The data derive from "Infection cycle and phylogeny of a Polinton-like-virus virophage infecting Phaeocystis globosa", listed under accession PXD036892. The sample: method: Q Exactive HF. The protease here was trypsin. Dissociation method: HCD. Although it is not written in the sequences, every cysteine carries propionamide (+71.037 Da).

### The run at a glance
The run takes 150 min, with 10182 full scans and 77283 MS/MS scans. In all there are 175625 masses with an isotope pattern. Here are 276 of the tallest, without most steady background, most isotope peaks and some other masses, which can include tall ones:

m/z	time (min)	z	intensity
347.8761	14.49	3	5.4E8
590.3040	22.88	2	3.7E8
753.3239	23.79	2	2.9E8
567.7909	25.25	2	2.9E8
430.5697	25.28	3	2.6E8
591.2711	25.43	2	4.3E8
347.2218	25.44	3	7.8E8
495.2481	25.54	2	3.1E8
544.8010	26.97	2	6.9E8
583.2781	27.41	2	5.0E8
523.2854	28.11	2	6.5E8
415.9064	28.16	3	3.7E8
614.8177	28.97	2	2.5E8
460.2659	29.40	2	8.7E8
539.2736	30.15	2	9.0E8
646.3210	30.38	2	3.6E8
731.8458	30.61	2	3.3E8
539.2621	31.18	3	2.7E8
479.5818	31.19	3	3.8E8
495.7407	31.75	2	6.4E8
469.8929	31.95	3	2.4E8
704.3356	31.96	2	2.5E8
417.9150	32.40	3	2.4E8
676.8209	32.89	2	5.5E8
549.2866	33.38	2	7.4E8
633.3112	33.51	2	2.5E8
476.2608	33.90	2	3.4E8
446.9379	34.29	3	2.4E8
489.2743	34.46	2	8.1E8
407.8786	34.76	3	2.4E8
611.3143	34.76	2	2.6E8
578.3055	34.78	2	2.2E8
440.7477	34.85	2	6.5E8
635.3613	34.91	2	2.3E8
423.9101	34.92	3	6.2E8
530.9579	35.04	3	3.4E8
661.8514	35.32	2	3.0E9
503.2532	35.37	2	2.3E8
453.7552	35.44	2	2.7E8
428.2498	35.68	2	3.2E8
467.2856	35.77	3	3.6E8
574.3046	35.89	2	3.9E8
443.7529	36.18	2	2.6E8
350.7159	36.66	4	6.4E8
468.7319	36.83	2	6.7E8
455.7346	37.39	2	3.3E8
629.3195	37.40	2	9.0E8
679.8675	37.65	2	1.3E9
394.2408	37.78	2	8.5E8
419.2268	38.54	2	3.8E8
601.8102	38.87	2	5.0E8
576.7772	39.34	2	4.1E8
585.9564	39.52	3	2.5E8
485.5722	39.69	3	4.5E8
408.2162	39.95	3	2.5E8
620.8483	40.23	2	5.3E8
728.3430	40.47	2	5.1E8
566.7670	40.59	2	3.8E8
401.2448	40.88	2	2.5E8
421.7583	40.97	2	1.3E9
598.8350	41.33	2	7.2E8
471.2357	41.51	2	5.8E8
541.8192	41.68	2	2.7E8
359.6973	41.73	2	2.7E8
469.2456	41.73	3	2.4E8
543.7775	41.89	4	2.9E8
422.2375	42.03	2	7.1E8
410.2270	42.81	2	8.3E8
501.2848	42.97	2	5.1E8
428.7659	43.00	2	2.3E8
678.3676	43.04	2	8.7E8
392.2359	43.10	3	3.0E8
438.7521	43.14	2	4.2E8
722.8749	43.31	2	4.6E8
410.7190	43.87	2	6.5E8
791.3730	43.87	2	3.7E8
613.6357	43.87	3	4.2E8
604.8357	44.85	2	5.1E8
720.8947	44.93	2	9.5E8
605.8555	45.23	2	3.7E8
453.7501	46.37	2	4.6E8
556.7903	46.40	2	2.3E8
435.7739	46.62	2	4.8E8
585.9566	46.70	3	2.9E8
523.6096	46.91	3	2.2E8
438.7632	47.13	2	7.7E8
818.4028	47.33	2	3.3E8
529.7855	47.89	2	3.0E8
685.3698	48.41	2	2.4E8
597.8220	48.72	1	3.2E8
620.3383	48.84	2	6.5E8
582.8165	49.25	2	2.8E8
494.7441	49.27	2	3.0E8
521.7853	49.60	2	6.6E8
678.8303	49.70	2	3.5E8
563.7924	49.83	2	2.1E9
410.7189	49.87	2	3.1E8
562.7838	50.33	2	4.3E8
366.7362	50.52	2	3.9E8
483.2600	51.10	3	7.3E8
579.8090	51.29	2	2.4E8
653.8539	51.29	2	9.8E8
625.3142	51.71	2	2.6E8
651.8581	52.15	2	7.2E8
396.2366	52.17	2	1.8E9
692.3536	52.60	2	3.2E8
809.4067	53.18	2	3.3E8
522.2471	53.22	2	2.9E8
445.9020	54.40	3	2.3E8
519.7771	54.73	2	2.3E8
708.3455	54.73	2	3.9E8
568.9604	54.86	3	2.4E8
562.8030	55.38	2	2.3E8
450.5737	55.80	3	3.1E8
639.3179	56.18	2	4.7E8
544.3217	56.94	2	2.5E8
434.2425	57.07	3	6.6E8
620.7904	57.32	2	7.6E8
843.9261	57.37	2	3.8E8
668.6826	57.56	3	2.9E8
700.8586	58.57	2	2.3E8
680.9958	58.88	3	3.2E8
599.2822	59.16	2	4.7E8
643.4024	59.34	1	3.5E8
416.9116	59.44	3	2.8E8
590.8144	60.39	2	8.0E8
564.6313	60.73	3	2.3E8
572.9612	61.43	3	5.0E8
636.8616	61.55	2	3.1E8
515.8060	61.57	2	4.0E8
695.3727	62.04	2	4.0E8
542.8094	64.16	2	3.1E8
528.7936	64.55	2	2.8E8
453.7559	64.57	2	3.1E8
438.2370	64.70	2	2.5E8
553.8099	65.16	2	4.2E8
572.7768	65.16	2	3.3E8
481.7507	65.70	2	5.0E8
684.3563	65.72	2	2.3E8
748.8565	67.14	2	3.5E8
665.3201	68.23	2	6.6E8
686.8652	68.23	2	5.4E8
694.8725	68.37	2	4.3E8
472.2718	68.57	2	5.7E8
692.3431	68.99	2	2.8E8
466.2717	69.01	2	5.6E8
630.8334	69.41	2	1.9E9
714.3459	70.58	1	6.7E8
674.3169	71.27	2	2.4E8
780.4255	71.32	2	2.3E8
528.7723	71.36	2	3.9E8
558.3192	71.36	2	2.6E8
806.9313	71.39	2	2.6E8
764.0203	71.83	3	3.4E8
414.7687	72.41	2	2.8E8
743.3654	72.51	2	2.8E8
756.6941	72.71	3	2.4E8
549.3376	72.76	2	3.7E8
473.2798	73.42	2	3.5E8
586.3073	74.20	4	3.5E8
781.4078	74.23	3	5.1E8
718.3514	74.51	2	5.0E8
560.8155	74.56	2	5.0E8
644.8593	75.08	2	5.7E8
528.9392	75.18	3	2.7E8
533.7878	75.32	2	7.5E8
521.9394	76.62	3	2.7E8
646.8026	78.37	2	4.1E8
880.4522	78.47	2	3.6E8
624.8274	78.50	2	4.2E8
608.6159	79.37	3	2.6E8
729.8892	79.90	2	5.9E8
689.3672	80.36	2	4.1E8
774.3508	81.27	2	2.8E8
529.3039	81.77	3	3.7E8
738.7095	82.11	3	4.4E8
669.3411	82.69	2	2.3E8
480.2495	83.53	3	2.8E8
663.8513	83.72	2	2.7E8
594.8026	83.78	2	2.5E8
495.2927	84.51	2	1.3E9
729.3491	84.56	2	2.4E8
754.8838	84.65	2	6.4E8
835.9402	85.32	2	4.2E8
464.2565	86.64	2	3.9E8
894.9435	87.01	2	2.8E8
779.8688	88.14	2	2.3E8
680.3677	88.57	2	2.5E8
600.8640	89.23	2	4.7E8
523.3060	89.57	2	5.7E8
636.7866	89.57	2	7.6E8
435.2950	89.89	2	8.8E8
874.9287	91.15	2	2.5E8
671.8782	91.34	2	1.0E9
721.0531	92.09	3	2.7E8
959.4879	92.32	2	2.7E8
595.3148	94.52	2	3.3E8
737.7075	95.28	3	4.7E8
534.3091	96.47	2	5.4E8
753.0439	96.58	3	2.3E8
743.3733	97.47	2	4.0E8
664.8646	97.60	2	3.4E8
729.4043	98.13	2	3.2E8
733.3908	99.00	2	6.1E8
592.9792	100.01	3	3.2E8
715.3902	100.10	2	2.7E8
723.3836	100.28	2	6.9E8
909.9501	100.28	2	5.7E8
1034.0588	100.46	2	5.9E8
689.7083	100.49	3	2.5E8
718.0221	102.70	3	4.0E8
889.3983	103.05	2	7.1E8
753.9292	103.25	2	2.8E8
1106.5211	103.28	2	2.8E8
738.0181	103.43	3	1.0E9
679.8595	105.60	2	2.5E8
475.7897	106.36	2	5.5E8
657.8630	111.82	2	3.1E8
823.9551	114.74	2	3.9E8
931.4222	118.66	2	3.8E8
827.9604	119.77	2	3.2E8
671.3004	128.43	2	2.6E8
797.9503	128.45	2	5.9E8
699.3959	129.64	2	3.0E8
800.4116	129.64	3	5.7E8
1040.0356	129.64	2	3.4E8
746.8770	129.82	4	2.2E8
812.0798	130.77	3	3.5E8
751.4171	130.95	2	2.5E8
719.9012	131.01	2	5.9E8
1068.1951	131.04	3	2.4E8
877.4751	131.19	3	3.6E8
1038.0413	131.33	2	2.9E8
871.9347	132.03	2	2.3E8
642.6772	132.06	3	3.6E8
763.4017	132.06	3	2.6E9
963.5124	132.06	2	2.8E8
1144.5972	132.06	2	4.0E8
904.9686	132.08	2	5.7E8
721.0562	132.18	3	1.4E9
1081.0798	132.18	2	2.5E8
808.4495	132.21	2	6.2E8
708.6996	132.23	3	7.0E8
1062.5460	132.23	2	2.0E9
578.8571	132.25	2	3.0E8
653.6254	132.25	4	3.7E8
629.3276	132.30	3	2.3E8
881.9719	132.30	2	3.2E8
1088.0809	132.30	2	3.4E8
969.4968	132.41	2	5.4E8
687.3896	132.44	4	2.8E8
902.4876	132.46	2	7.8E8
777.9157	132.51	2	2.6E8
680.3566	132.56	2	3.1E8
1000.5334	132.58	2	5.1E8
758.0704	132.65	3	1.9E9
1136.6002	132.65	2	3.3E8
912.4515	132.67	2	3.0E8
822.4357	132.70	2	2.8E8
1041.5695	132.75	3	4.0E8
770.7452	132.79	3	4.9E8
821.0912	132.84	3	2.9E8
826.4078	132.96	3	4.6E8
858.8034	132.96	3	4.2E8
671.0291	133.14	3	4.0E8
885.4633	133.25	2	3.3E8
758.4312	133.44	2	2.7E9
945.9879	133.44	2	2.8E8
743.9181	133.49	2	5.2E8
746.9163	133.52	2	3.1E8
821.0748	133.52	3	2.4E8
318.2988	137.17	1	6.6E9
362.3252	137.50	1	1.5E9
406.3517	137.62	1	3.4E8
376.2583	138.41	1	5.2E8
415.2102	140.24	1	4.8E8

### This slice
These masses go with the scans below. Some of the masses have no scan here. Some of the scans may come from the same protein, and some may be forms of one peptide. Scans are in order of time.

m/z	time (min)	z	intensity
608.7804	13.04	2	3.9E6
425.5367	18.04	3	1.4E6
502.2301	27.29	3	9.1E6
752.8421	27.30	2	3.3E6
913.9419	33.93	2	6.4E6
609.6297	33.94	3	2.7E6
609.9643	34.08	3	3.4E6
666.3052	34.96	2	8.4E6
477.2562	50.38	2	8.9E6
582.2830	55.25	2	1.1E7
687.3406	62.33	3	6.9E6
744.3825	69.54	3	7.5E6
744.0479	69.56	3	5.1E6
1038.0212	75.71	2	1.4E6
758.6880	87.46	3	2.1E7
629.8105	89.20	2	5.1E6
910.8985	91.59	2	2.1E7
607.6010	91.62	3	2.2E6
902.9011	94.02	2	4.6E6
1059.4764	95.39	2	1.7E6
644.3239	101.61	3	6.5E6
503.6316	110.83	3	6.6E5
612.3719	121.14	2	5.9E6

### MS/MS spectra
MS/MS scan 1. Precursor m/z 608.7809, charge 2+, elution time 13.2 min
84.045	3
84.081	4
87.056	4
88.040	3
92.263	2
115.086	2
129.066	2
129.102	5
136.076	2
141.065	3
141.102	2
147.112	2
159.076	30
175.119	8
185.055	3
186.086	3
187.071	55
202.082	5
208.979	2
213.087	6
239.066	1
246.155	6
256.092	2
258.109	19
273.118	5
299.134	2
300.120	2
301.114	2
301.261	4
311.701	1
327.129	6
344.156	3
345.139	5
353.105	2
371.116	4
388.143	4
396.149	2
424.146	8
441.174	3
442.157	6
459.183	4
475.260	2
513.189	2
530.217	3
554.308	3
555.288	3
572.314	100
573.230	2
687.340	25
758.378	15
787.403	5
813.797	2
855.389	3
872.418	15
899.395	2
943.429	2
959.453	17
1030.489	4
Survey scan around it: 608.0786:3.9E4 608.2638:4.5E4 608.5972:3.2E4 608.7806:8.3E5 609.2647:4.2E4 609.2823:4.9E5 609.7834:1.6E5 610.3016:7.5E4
Best candidate: DAASNADPTQAR, confident
Protein: Uncharacterized protein (PANT1444_LOCUS1369, A0A7S0HCE2, Phaeocystis antarctica)
Annotation:
175.119	y1
246.155	y2
475.260	y4
572.314	y5
687.340	y6
758.378	y7
872.418	y8
959.453	y9
1030.489	y10
187.071	b2
258.109	b3
345.139	b4
459.183	b5
530.217	b6
554.308	y5-H2O
555.288	y5-NH3
855.389	y8-NH3
327.129	b4-H2O
441.174	b5-H2O
442.157	b5-NH3
513.189	b6-NH3
88.040	a1
159.076	a2
186.086	NA internal
202.082	SN internal
213.087	DP internal
273.118	ASN internal
301.114	NAD internal
344.156	AASN internal
388.143	SNAD internal
84.045	immonium Q-NH3
87.056	immonium N

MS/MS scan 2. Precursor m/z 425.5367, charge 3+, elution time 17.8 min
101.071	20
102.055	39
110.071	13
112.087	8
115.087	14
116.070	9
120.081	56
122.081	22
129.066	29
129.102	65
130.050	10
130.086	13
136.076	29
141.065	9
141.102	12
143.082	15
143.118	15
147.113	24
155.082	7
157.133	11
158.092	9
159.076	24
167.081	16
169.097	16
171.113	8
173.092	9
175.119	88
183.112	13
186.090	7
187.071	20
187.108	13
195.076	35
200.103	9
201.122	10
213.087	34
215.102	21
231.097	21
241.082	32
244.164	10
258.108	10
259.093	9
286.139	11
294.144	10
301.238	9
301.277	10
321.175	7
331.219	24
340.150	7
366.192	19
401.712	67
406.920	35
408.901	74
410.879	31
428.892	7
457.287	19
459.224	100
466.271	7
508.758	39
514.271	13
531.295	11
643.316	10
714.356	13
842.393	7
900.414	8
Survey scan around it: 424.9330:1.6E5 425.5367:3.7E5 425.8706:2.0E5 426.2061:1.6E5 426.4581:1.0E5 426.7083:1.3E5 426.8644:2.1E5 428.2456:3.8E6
Best candidate: EEVDAAEAERR, confident
Protein: threonine--tRNA ligase (PANT1444_LOCUS7769, A0A7S0HEY7, Phaeocystis antarctica)
Annotation:
175.119	y1
331.219	y2
531.295	y4
366.192	y6^2
401.712	y7^2
459.224	y8^2
508.758	y9^2
259.093	b2
158.092	y1-NH3
514.271	y4-NH3
643.316	y5-NH3
714.356	y6-NH3
900.414	y8-NH3
241.082	b2-H2O
340.150	b3-H2O
102.055	a1
231.097	a2
258.108	DAA internal
286.139	VDA internal
112.087	immonium R-NH3

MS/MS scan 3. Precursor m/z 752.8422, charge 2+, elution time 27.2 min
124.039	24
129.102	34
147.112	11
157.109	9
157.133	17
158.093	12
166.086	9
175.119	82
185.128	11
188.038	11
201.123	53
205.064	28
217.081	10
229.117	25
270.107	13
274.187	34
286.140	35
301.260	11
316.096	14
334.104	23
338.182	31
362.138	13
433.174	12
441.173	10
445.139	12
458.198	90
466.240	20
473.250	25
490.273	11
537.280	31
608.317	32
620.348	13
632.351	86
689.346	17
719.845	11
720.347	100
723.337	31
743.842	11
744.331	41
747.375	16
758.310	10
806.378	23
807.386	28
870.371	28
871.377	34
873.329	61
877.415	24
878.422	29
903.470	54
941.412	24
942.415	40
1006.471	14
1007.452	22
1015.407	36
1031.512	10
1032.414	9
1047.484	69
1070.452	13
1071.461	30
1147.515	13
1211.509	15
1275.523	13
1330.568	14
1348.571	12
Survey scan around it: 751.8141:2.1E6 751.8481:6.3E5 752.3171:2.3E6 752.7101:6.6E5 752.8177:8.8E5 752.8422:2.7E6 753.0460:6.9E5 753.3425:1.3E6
Best candidate: RGEDGNEDAAPFAR, probable
Protein: Uncharacterized protein (PANT1444_LOCUS1369, A0A7S0HCE2, Phaeocystis antarctica)
Annotation:
175.119	y1
490.273	y4
632.351	y6
747.375	y7
1047.484	y10
1348.571	y13
458.198	b4
758.310	b7
873.329	b8
1015.407	b10
1330.568	b13
157.109	y1-H2O
158.093	y1-NH3
473.250	y4-NH3
441.173	b4-NH3
743.842	precursor-H2O^2
744.331	precursor-NH3^2

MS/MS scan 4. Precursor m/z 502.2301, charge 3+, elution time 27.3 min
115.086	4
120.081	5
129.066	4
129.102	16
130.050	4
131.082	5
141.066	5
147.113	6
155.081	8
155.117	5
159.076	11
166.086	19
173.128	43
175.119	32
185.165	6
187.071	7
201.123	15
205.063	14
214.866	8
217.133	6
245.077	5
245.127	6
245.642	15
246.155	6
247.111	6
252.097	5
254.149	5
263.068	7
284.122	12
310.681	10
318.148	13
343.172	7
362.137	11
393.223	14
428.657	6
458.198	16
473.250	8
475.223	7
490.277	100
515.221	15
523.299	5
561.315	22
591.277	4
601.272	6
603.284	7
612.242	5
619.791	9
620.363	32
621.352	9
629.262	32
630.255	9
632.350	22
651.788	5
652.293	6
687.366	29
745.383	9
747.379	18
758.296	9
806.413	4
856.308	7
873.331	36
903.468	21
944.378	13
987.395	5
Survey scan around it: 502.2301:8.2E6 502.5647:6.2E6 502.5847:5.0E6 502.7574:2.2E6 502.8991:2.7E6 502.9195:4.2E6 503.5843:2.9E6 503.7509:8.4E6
The same neutral mass as scan 3, at another charge and at about the same time. Recurring here: that scan's b4, b7, b8, y1, y4, y6 and y7.
Best candidate: RGEDGNEDAAPFAR, confident
Protein: Uncharacterized protein (PANT1444_LOCUS1369, A0A7S0HCE2, Phaeocystis antarctica)
Annotation:
175.119	y1
246.155	y2
393.223	y3
490.277	y4
245.642	y4^2
561.315	y5
632.350	y6
747.379	y7
343.172	b3
458.198	b4
515.221	b5
629.262	b6
758.296	b7
873.331	b8
944.378	b9
473.250	y4-NH3
612.242	b6-NH3
856.308	b8-NH3
428.657	b8-NH3^2
601.272	a6
159.076	GE-CO internal
187.071	GE internal
217.133	PF-CO internal
245.077	ED internal
245.127	PF internal
120.081	immonium F

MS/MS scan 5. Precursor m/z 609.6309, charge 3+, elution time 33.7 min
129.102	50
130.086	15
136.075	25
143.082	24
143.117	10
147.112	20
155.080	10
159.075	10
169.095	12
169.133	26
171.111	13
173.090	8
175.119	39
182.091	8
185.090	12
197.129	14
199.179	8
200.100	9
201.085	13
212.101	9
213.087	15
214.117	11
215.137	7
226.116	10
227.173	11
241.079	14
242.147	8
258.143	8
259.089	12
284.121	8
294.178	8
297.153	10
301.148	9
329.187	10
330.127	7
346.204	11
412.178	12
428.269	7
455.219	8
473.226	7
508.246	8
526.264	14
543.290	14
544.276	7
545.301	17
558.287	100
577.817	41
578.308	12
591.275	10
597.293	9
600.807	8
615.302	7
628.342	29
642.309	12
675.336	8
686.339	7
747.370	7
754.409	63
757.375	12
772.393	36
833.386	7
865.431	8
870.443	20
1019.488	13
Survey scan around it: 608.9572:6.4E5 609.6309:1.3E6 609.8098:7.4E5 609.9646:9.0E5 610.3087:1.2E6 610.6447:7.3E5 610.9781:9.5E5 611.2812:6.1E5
Best candidate: AAATASAAAEEEPVPDAQK, confident
Protein: Uncharacterized protein (PANT1444_LOCUS1369, A0A7S0HCE2, Phaeocystis antarctica)
Annotation:
147.112	y1
346.204	y3
558.287	y5
329.187	y6^2
754.409	y7
642.309	y12^2
143.082	b2
214.117	b3
544.276	b7
615.302	b8
686.339	b9
129.102	y1-H2O
130.086	y1-NH3
258.143	y2-NH3
865.431	y8-H2O
297.153	b4-H2O
455.219	b6-H2O
526.264	b7-H2O
597.293	b8-H2O
284.121	PDA internal
294.178	PVP internal
301.148	ASAA internal
330.127	AEE internal

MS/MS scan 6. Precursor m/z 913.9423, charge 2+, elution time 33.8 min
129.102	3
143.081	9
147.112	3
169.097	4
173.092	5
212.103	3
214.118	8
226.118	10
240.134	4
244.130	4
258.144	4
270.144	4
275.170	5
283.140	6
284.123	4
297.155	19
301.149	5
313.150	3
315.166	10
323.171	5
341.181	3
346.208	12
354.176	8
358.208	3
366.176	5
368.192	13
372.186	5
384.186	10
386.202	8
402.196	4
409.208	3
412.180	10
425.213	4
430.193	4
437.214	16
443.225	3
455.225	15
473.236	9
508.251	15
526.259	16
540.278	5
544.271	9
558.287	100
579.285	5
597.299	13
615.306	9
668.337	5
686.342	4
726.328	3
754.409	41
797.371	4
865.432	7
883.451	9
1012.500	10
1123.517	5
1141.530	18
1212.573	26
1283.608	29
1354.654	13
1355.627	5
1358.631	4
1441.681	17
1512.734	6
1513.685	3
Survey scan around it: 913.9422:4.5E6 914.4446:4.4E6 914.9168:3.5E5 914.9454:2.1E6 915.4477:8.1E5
The same neutral mass as scan 5, at another charge and at about the same time. Shared peaks include that scan's b3, b7, b8, b9, y1, y3, y5 and y7.
Best candidate: AAATASAAAEEEPVPDAQK, confident
Protein: Uncharacterized protein (PANT1444_LOCUS1369, A0A7S0HCE2, Phaeocystis antarctica)
Annotation:
147.112	y1
275.170	y2
346.208	y3
558.287	y5
754.409	y7
883.451	y8
1012.500	y9
1141.530	y10
1212.573	y11
1283.608	y12
1354.654	y13
1441.681	y14
143.081	b2
214.118	b3
315.166	b4
386.202	b5
473.236	b6
544.271	b7
615.306	b8
686.342	b9
129.102	y1-H2O
258.144	y2-NH3
443.225	y4-H2O
540.278	y5-H2O
865.432	y8-H2O
1123.517	y10-H2O
297.155	b4-H2O
368.192	b5-H2O
455.225	b6-H2O
526.259	b7-H2O
597.299	b8-H2O
668.337	b9-H2O
797.371	b10-H2O
358.208	a5
173.092	AT internal
226.118	AAT-H2O internal
244.130	AAT internal
284.123	PDA internal
301.149	ASAA internal
409.208	PVPD internal
412.180	PDAQ internal

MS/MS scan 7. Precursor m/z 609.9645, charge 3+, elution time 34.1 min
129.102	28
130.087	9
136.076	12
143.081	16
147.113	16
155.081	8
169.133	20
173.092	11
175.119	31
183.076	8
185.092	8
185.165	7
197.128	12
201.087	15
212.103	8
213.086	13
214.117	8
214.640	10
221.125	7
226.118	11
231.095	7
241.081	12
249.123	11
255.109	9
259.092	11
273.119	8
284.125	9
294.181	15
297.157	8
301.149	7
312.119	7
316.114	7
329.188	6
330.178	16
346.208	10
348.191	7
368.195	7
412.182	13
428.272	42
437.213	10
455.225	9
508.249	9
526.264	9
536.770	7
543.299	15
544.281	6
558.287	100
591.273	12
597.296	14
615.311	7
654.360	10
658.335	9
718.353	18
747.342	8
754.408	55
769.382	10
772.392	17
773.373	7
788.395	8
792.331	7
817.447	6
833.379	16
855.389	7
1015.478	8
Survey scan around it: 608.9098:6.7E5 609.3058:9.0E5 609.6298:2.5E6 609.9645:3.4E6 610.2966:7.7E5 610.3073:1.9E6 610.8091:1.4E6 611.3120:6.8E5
Best candidate: AAATASAAAEEEPVPDAQK as its M+1 isotope, confident
Protein: Uncharacterized protein (PANT1444_LOCUS1369, A0A7S0HCE2, Phaeocystis antarctica)
Annotation:
147.113	y1
346.208	y3
558.287	y5
754.408	y7
143.081	b2
214.117	b3
615.311	b8
129.102	y1-H2O
130.087	y1-NH3
297.157	b4-H2O
368.195	b5-H2O
455.225	b6-H2O
526.264	b7-H2O
597.296	b8-H2O
284.125	PDA internal
294.181	PVP internal
301.149	ASAA internal
412.182	PDAQ internal

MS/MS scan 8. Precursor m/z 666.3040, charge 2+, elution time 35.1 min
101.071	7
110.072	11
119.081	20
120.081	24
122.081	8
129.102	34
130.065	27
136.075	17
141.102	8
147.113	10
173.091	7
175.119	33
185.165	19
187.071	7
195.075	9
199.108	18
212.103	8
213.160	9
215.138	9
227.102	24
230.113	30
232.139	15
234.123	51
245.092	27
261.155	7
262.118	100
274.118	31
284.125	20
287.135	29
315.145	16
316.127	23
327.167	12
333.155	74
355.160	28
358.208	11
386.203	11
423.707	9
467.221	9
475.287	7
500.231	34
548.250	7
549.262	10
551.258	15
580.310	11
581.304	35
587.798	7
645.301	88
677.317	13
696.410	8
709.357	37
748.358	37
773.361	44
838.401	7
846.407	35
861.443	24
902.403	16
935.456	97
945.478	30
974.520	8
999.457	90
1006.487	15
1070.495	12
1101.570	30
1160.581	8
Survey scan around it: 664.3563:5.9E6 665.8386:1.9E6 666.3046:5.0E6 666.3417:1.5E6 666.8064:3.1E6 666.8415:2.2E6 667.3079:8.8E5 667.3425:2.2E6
Best candidate: NFAPEGAPPM(ox)ER, confident
Protein: Uncharacterized protein (PANT1444_LOCUS1369, A0A7S0HCE2, Phaeocystis antarctica)
Annotation:
175.119	y1
548.250	y4
645.301	y5
773.361	y7
902.403	y8
999.457	y9
500.231	y9^2
1070.495	y10
262.118	b2
333.155	b3
287.135	y2-NH3
581.304	y5-CH4SO
838.401	y8-CH4SO
935.456	y9-CH4SO
245.092	b2-NH3
315.145	b3-H2O
316.127	b3-NH3
234.123	a2
187.071	EG internal
199.108	PE-CO internal
227.102	PE internal
284.125	PEG internal
355.160	APEG internal
549.262	PEGAPP internal
120.081	immonium F

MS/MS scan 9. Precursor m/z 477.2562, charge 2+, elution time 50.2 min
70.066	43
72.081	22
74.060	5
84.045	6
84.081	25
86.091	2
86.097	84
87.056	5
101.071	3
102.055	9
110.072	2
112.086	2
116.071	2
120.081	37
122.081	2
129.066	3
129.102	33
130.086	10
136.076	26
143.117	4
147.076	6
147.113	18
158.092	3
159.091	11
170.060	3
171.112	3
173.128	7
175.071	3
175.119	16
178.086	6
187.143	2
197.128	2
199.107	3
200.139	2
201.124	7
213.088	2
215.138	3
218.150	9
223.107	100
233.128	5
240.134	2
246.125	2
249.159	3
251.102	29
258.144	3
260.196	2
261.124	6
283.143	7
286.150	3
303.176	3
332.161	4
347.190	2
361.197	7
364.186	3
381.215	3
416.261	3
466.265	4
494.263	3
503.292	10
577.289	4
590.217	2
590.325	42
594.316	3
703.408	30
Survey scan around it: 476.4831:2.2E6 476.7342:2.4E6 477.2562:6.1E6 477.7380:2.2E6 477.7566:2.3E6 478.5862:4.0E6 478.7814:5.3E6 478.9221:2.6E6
Best candidate: SYLSSLQR, confident
Protein: Uncharacterized protein (PANT1444_LOCUS1369, A0A7S0HCE2, Phaeocystis antarctica)
Annotation:
175.119	y1
303.176	y2
416.261	y3
503.292	y4
590.325	y5
703.408	y6
251.102	b2
364.186	b3
158.092	y1-NH3
286.150	y2-NH3
223.107	a2
147.076	SS-CO internal
173.128	LS-CO internal
175.071	SS internal
201.124	LS internal
84.045	immonium Q-NH3
86.097	immonium L/I
101.071	immonium Q
112.086	immonium R-NH3
136.076	immonium Y

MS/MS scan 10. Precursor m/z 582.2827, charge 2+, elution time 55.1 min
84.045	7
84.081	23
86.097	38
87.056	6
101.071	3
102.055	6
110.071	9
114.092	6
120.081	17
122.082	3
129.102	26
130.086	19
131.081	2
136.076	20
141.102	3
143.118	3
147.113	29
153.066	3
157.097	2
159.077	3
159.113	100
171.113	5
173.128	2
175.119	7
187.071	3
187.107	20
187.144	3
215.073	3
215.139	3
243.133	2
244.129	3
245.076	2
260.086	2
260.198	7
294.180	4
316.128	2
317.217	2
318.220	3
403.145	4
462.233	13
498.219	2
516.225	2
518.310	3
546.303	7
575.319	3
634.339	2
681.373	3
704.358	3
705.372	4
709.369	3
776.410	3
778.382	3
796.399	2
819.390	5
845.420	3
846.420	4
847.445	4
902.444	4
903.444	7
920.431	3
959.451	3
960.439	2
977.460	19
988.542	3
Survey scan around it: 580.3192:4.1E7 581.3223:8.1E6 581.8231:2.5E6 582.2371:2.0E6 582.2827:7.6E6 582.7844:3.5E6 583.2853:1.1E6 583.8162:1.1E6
Best candidate: not identified

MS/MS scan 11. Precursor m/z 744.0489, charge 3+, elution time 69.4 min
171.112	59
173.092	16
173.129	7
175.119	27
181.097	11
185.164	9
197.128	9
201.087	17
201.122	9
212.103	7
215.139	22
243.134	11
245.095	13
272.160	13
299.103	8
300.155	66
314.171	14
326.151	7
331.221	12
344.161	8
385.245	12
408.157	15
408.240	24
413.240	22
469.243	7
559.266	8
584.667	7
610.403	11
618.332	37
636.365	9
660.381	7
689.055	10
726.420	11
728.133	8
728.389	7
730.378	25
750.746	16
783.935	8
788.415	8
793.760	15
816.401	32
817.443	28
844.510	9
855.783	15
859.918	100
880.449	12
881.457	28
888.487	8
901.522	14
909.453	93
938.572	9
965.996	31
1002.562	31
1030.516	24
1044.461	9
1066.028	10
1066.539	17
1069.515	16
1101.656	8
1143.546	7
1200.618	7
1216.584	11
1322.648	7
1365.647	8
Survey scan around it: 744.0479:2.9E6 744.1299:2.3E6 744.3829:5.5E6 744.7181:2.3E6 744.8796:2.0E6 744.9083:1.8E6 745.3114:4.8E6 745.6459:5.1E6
Best candidate: VAEIVSGDTVVVAEQDGTERR, confident
Protein: Uncharacterized protein (PANT1444_LOCUS1369, A0A7S0HCE2, Phaeocystis antarctica)
Annotation:
175.119	y1
331.221	y2
618.332	y5
730.378	y13^2
816.401	y15^2
859.918	y16^2
909.453	y17^2
965.996	y18^2
1030.516	y19^2
1066.028	y20^2
171.112	b2
300.155	b3
413.240	b4
1044.461	y9-NH3
1143.546	y10-NH3
272.160	a3
385.245	a4
173.092	AE-CO internal
173.129	TV-CO internal
201.087	AE internal
201.122	TV internal
215.139	EI-CO internal
243.134	EI internal
314.171	AEI internal
1066.539	y20^2 isotope

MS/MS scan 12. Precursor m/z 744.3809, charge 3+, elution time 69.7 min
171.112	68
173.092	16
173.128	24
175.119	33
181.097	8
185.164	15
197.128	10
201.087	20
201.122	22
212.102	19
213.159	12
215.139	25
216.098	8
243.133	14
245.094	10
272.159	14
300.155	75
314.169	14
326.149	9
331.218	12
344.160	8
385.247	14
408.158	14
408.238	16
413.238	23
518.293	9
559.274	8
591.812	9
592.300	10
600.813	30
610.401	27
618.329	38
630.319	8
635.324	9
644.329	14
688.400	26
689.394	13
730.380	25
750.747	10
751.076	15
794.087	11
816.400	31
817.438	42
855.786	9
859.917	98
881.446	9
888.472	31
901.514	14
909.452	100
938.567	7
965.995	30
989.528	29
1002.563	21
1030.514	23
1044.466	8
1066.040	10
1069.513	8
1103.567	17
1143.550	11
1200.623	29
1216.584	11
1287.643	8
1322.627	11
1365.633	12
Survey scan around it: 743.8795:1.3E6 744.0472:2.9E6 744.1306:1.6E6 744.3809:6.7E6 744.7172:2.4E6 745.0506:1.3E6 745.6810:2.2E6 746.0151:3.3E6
Best candidate: VAEIVSGDTVVVAEQDGTERR as its M+1 isotope, confident
Protein: Uncharacterized protein (PANT1444_LOCUS1369, A0A7S0HCE2, Phaeocystis antarctica)
Annotation:
175.119	y1
331.218	y2
618.329	y5
630.319	y11^2
730.380	y13^2
816.400	y15^2
859.917	y16^2
909.452	y17^2
965.995	y18^2
644.329	y18^3
1030.514	y19^2
1066.040	y20^2
171.112	b2
300.155	b3
413.238	b4
1044.466	y9-NH3
272.159	a3
173.092	AE-CO internal
173.128	TV-CO internal
185.164	IV-CO internal
201.087	AE internal
201.122	TV internal
213.159	IV internal
215.139	EI-CO internal
243.133	EI internal
314.169	AEI internal

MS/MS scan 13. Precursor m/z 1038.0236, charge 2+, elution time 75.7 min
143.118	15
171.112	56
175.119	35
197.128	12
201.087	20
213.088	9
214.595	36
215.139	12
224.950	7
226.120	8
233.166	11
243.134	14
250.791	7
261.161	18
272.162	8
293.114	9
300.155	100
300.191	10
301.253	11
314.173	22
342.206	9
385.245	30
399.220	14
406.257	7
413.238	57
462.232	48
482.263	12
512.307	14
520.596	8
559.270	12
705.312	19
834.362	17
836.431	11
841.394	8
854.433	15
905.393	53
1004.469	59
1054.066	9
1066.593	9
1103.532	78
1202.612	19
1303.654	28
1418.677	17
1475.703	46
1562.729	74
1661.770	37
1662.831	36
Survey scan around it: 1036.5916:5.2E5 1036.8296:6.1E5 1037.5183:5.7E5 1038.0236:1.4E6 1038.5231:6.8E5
Best candidate: VAEIVSGDTVVVAEQDGTER as its M+1 isotope, confident
Protein: Uncharacterized protein (PANT1444_LOCUS1369, A0A7S0HCE2, Phaeocystis antarctica)
Annotation:
175.119	y1
462.232	y4
705.312	y6
834.362	y7
905.393	y8
1004.469	y9
1103.532	y10
1202.612	y11
1303.654	y12
1418.677	y13
1475.703	y14
1562.729	y15
1661.770	y16
171.112	b2
300.155	b3
413.238	b4
512.307	b5
854.433	b9-H2O
143.118	a2
272.162	a3
385.245	a4
201.087	AE internal
215.139	EI-CO internal
243.134	EI internal
300.191	IVS internal
314.173	AEI internal
399.220	VVAE internal

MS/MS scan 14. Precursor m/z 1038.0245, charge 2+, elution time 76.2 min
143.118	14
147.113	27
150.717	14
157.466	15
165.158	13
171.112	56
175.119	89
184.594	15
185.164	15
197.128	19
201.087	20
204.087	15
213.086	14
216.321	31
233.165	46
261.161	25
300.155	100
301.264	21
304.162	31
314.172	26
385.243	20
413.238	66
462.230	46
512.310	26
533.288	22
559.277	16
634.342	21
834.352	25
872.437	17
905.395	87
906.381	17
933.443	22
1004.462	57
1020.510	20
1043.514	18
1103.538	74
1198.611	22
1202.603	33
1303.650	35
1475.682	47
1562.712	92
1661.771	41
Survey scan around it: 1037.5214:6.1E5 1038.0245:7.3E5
Best candidate: VAEIVSGDTVVVAEQDGTER as its M+1 isotope, confident
Protein: Uncharacterized protein (PANT1444_LOCUS1369, A0A7S0HCE2, Phaeocystis antarctica)
Annotation:
175.119	y1
304.162	y2
462.230	y4
834.352	y7
905.395	y8
1004.462	y9
1103.538	y10
1202.603	y11
1303.650	y12
1475.682	y14
1562.712	y15
1661.771	y16
171.112	b2
300.155	b3
413.238	b4
512.310	b5
872.437	b9
143.118	a2
385.243	a4
201.087	AE internal
314.172	AEI internal

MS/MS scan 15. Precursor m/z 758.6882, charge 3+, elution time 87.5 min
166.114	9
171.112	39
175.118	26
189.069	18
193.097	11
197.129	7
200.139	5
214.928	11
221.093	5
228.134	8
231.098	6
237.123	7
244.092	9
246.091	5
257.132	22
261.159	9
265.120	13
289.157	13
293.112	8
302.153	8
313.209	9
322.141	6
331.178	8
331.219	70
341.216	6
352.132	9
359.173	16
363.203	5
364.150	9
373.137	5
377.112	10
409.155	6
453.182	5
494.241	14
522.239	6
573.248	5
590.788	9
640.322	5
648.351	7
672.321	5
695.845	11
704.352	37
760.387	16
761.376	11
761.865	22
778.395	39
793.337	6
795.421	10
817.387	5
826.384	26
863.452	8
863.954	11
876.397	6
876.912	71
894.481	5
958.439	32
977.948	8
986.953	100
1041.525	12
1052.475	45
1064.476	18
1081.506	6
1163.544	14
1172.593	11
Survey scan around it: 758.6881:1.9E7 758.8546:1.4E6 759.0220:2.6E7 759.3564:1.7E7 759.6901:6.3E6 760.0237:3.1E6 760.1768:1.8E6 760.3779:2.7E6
Best candidate: GIMGYTEDQVVSTDFQGDRR, confident
Protein: Glyceraldehyde-3-phosphate dehydrogenase (PANT1444_LOCUS10262, A0A7S0EMD8, Phaeocystis antarctica)
Annotation:
175.118	y1
331.219	y2
166.114	y2^2
778.395	y6
1081.506	y9
590.788	y10^2
640.322	y11^2
704.352	y12^2
761.865	y13^2
826.384	y14^2
876.912	y15^2
958.439	y16^2
986.953	y17^2
1052.475	y18^2
171.112	b2
302.153	b3
359.173	b4
522.239	b5
313.209	y2-H2O
760.387	y6-H2O
761.376	y6-NH3
876.397	y7-NH3
1064.476	y9-NH3
1163.544	y10-NH3
695.845	y12-NH3^2
817.387	y14-H2O^2
977.948	y17-H2O^2
331.178	a4
494.241	a5
189.069	MG internal
193.097	GY-CO internal
200.139	QV-CO internal
221.093	GY internal
228.134	QV internal
231.098	TE internal
237.123	YT-CO internal
244.092	DQ internal
265.120	YT internal
322.141	GYT internal
352.132	MGY internal
364.150	TDF internal
373.137	EDQ internal
453.182	MGYT internal

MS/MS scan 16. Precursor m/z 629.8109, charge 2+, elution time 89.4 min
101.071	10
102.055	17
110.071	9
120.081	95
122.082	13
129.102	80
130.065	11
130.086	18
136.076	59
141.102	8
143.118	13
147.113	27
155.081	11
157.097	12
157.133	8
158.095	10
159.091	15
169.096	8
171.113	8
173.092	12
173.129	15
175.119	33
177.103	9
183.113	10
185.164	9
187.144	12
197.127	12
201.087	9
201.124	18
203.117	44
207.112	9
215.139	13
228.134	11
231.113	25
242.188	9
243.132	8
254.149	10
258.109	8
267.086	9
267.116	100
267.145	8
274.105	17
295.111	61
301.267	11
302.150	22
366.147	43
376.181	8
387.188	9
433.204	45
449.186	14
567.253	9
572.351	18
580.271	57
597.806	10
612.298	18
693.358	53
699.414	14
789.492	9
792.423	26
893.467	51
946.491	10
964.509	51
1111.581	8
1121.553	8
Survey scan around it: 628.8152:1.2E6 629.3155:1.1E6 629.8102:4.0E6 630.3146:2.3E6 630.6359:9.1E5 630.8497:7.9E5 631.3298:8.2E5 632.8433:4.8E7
Best candidate: M(ox)FATVLFGNDK, confident
Protein: Uncharacterized protein (PANT1444_LOCUS1369, A0A7S0HCE2, Phaeocystis antarctica)
Annotation:
147.113	y1
376.181	y3
433.204	y4
580.271	y5
693.358	y6
792.423	y7
893.467	y8
964.509	y9
1111.581	y10
295.111	b2
366.147	b3
129.102	y1-H2O
130.086	y1-NH3
946.491	y9-H2O
231.113	b2-CH4SO
302.150	b3-CH4SO
449.186	b4-H2O
267.116	a2
597.806	precursor-CH4SO^2
155.081	AT-H2O internal
173.092	AT internal
173.129	TV-CO internal
183.113	TV-H2O internal
201.124	TV internal
120.081	immonium F

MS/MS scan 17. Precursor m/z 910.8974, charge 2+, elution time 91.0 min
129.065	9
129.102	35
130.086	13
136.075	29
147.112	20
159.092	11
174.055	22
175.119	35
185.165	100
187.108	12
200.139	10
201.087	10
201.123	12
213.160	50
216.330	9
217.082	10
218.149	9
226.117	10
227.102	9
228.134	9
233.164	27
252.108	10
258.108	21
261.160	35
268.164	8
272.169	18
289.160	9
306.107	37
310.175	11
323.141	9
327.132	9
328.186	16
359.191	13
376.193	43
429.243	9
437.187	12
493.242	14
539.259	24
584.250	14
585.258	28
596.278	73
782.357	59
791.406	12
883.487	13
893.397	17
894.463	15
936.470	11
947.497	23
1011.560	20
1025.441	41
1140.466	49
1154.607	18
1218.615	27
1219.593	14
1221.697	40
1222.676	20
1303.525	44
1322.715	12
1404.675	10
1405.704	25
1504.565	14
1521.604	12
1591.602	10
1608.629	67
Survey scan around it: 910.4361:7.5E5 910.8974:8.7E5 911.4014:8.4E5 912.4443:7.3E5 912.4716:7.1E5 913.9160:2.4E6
Best candidate: LVSW(diox)YDNEWGYSNR, probable
Protein: Glyceraldehyde-3-phosphate dehydrogenase (PANT1444_LOCUS10262, A0A7S0EMD8, Phaeocystis antarctica)
Annotation:
175.119	y1
289.160	y2
376.193	y3
539.259	y4
596.278	y5
782.357	y6
1025.441	y8
1140.466	y9
1303.525	y10
1521.604	y11
1608.629	y12
213.160	b2
893.397	y7-H2O
1504.565	y11-NH3
1591.602	y12-NH3
185.165	a2
187.108	VS internal
306.107	SW(diox) internal
136.075	immonium Y
159.092	immonium W

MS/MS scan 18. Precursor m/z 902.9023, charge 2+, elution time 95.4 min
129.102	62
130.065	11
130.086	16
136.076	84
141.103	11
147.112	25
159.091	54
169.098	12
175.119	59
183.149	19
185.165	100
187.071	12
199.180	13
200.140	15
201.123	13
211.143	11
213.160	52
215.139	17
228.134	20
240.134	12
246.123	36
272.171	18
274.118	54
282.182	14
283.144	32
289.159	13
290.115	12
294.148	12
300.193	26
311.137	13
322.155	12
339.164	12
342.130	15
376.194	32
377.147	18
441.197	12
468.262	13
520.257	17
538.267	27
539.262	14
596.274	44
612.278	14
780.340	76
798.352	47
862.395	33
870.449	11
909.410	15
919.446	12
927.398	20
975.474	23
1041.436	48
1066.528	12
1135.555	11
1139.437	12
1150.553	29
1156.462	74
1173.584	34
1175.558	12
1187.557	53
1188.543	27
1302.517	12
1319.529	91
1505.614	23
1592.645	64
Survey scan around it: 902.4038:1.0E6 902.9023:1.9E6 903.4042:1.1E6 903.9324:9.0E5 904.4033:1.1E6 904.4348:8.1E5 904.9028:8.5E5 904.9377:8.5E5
Relative to scan 17, the neutral mass is about 15.99 Da lighter. Recurring here: scan 17's b2, y1, y2, y3, y4 and y5. Moved by the same mass: scan 17's y11 to 1505.614, y12 to 1592.645.
Best candidate: LVSWYDNEW(ox)GYSNR, likely
Protein: Glyceraldehyde-3-phosphate dehydrogenase (PANT1444_LOCUS10262, A0A7S0EMD8, Phaeocystis antarctica), if the peptide is right
Annotation:
175.119	y1
289.159	y2
376.194	y3
539.262	y4
596.274	y5
798.352	y6
927.398	y7
1041.436	y8
1156.462	y9
1319.529	y10
1505.614	y11
1592.645	y12
213.160	b2
300.193	b3
780.340	y6-H2O
1139.437	y9-NH3
1302.517	y10-NH3
282.182	b3-H2O
468.262	b4-H2O
185.165	a2
246.123	SW-CO internal
274.118	SW internal
136.076	immonium Y
159.091	immonium W

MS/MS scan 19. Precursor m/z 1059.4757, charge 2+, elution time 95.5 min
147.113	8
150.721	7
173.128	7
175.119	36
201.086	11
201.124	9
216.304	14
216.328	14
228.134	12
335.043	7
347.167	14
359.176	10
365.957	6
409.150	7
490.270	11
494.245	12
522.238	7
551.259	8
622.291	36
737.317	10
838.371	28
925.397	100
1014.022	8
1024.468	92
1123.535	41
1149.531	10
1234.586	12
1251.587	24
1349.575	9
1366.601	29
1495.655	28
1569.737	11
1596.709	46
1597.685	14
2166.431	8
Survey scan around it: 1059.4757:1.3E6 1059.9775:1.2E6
Relative to scan 15, this peptide measures about 156.11 Da lighter. Recurring here: scan 15's b4, b5 and y1. Moved by the same mass: scan 15's y6 to 622.291 (y5 here), y9 to 925.397 (y8 here).
Best candidate: GIMGYTEDQVVSTDFQGDR, confident
Protein: Glyceraldehyde-3-phosphate dehydrogenase (PANT1444_LOCUS10262, A0A7S0EMD8, Phaeocystis antarctica)
Annotation:
175.119	y1
347.167	y3
622.291	y5
737.317	y6
838.371	y7
925.397	y8
1024.468	y9
1123.535	y10
1251.587	y11
1366.601	y12
1495.655	y13
1596.709	y14
359.176	b4
522.238	b5
1234.586	y11-NH3
1349.575	y12-NH3
494.245	a5
228.134	QV internal

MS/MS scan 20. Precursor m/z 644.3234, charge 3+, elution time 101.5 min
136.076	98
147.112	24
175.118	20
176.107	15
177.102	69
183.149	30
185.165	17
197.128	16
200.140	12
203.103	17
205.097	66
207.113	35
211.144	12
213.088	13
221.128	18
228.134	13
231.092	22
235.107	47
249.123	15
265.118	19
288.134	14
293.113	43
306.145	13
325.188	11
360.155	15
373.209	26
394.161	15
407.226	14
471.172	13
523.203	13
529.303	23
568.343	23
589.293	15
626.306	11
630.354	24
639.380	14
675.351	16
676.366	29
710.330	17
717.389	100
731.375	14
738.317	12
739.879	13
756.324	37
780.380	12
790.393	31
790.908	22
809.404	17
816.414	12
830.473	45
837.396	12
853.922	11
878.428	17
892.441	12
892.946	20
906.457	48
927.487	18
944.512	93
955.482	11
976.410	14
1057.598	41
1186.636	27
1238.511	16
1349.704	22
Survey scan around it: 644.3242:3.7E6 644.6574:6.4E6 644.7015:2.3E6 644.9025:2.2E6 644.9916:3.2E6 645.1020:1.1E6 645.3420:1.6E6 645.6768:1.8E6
Best candidate: FGFTEYEINLSTRPEK, confident
Protein: threonine--tRNA ligase (PANT1444_LOCUS7769, A0A7S0HEY7, Phaeocystis antarctica)
Annotation:
147.112	y1
373.209	y3
529.303	y4
630.354	y5
717.389	y6
830.473	y7
944.512	y8
1057.598	y9
1186.636	y10
1349.704	y11
675.351	y11^2
739.879	y12^2
790.393	y13^2
892.441	y15^2
205.097	b2
407.226	y7-NH3^2
927.487	y8-NH3
731.375	y12-NH3^2
177.102	a2
200.140	IN-CO internal
221.128	FT-CO internal
228.134	IN internal
249.123	FT internal
265.118	EY-CO internal
288.134	GFT-H2O internal
293.113	EY internal
306.145	GFT internal
394.161	TEY internal
523.203	TEYE internal
136.076	immonium Y
892.946	y15^2 isotope

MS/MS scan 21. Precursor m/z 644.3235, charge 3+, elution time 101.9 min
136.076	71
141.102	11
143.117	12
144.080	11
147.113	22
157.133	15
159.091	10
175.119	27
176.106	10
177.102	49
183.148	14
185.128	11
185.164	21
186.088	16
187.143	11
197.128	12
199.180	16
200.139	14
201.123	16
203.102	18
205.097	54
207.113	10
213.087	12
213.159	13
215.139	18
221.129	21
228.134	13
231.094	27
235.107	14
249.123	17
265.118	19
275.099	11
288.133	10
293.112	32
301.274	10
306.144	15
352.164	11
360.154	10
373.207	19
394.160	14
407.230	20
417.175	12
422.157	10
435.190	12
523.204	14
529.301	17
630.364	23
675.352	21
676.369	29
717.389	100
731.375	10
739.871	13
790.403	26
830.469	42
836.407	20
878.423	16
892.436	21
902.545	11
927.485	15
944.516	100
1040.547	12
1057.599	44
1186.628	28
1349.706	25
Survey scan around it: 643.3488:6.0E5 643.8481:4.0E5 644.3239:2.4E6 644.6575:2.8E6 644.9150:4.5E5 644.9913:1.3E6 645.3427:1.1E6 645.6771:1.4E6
Same precursor as scan 20 and at about the same time. Shared peaks include that scan's y8, y9, y10, y11, y11^2, y12^2, y13^2 and y15^2.
Best candidate: FGFTEYEINLSTRPEK, confident
Protein: threonine--tRNA ligase (PANT1444_LOCUS7769, A0A7S0HEY7, Phaeocystis antarctica)
Annotation:
147.113	y1
373.207	y3
529.301	y4
630.364	y5
717.389	y6
830.469	y7
944.516	y8
1057.599	y9
1186.628	y10
1349.706	y11
675.352	y11^2
739.871	y12^2
790.403	y13^2
892.436	y15^2
205.097	b2
352.164	b3
407.230	y7-NH3^2
927.485	y8-NH3
731.375	y12-NH3^2
177.102	a2
200.139	IN-CO internal
201.123	LS internal
221.129	FT-CO internal
228.134	IN internal
249.123	FT internal
265.118	EY-CO internal
288.133	GFT-H2O internal
293.112	EY internal
306.144	GFT internal
394.160	TEY internal
422.157	EYE internal
435.190	GFTE internal
523.204	TEYE internal
136.076	immonium Y

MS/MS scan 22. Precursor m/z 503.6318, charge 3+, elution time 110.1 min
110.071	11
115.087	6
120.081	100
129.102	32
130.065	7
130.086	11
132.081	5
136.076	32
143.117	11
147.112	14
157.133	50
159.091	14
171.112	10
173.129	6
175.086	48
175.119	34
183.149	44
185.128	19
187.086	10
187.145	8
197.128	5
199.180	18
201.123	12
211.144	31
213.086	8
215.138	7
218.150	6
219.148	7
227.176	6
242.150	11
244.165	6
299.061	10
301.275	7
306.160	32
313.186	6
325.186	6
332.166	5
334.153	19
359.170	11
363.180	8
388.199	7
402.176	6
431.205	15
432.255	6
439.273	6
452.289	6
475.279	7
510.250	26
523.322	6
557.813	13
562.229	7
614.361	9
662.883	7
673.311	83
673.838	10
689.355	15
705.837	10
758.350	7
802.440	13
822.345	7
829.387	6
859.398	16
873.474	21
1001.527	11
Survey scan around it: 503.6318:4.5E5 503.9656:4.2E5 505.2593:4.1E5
Best candidate: ALPLLQALQEKER, confident
Protein: Uncharacterized protein (PANT1444_LOCUS1369, A0A7S0HCE2, Phaeocystis antarctica)
Annotation:
175.119	y1
432.255	y3
689.355	y5
802.440	y6
873.474	y7
1001.527	y8
557.813	y9^2
614.361	y10^2
662.883	y11^2
185.128	b2
157.133	a2

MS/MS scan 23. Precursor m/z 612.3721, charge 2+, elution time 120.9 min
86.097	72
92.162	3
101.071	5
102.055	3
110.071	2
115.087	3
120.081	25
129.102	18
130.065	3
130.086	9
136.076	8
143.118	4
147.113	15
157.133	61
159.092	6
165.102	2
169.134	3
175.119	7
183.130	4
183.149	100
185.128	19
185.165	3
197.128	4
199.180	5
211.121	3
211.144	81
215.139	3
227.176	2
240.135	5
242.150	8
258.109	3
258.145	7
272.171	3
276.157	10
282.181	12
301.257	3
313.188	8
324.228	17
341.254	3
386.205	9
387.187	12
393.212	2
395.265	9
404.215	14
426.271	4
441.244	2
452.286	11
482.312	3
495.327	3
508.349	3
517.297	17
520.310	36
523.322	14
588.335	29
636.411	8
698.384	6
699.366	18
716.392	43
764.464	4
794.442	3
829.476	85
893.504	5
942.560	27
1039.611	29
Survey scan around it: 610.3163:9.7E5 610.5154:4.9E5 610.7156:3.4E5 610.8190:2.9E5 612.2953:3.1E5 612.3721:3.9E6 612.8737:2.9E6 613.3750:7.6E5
Compared with scan 22, the neutral mass is about 285.14 Da lighter. Recurring here: that scan's b2. Shifted by that mass: that scan's y3 to 147.113 (y1 here), y5 to 404.215 (y3 here), y6 to 517.297 (y4 here), y7 to 588.335 (y5 here), y8 to 716.392 (y6 here).
Best candidate: ALPLLQALQEK, confident
Protein: Uncharacterized protein (PANT1444_LOCUS1369, A0A7S0HCE2, Phaeocystis antarctica)
Annotation:
147.113	y1
276.157	y2
404.215	y3
517.297	y4
588.335	y5
716.392	y6
829.476	y7
942.560	y8
1039.611	y9
520.310	y9^2
185.128	b2
282.181	b3
395.265	b4
508.349	b5
636.411	b6
129.102	y1-H2O
130.086	y1-NH3
258.145	y2-H2O
386.205	y3-H2O
387.187	y3-NH3
698.384	y6-H2O
699.366	y6-NH3
157.133	a2
183.149	LP-CO internal
199.180	LL-CO internal
211.144	LP internal
227.176	LL internal
242.150	LQ internal
258.109	QE internal
313.188	LQA internal
324.228	LPL internal
426.271	LLQA internal
441.244	QALQ internal
452.286	PLLQ internal
523.322	PLLQA internal
86.097	immonium L/I
101.071	immonium Q
102.055	immonium E

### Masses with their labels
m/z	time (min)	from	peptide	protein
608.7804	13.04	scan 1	DAASNADPTQAR	Uncharacterized protein (A0A7S0HCE2)
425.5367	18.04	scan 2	EEVDAAEAERR	threonine--tRNA ligase (A0A7S0HEY7)
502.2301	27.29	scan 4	RGEDGNEDAAPFAR	Uncharacterized protein (A0A7S0HCE2)
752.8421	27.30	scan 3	RGEDGNEDAAPFAR	Uncharacterized protein (A0A7S0HCE2)
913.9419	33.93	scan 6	AAATASAAAEEEPVPDAQK	Uncharacterized protein (A0A7S0HCE2)
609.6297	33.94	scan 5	AAATASAAAEEEPVPDAQK	Uncharacterized protein (A0A7S0HCE2)
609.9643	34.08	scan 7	AAATASAAAEEEPVPDAQK as its M+1 isotope	Uncharacterized protein (A0A7S0HCE2)
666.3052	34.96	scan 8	NFAPEGAPPM(ox)ER	Uncharacterized protein (A0A7S0HCE2)
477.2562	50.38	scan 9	SYLSSLQR	Uncharacterized protein (A0A7S0HCE2)
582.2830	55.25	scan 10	unknown	-
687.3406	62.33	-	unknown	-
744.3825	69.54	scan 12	VAEIVSGDTVVVAEQDGTERR as its M+1 isotope	Uncharacterized protein (A0A7S0HCE2)
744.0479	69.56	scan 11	VAEIVSGDTVVVAEQDGTERR	Uncharacterized protein (A0A7S0HCE2)
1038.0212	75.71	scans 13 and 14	VAEIVSGDTVVVAEQDGTER as its M+1 isotope	Uncharacterized protein (A0A7S0HCE2)
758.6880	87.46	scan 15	GIMGYTEDQVVSTDFQGDRR	Glyceraldehyde-3-phosphate dehydrogenase (A0A7S0EMD8)
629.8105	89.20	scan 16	M(ox)FATVLFGNDK	Uncharacterized protein (A0A7S0HCE2)
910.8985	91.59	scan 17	LVSW(diox)YDNEWGYSNR	Glyceraldehyde-3-phosphate dehydrogenase (A0A7S0EMD8)
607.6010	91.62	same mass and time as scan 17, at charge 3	LVSW(diox)YDNEWGYSNR	Glyceraldehyde-3-phosphate dehydrogenase (A0A7S0EMD8)
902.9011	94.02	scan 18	LVSWYDNEW(ox)GYSNR (uncertain)	Glyceraldehyde-3-phosphate dehydrogenase (A0A7S0EMD8), if the peptide is right
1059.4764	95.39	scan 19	GIMGYTEDQVVSTDFQGDR	Glyceraldehyde-3-phosphate dehydrogenase (A0A7S0EMD8)
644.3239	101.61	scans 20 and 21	FGFTEYEINLSTRPEK	threonine--tRNA ligase (A0A7S0HEY7)
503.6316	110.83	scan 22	ALPLLQALQEKER	Uncharacterized protein (A0A7S0HCE2)
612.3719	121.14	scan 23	ALPLLQALQEK	Uncharacterized protein (A0A7S0HCE2)

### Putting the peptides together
- Scans 1, 3, 4, 5, 6, 7, 8, 9, 11, 12, 13, 14, 16, 22 and 23: 10 peptides of Uncharacterized protein (PANT1444_LOCUS1369, A0A7S0HCE2, Phaeocystis antarctica). These scans cover residues 126-139, 238-258, 273-284, 318-340, 409-416, 562-580 and 774-786 of its 806 residues.
- Scans 2, 20 and 21: 2 peptides of threonine--tRNA ligase (PANT1444_LOCUS7769, A0A7S0HEY7, Phaeocystis antarctica). These scans cover residues 153-163 and 447-462 of its 514 residues.
- Scans 15, 17 and 19: 3 peptides of Glyceraldehyde-3-phosphate dehydrogenase (PANT1444_LOCUS10262, A0A7S0EMD8, Phaeocystis antarctica). These scans cover residues 296-315 and 334-347 of its 360 residues. Scan 18 may belong here too.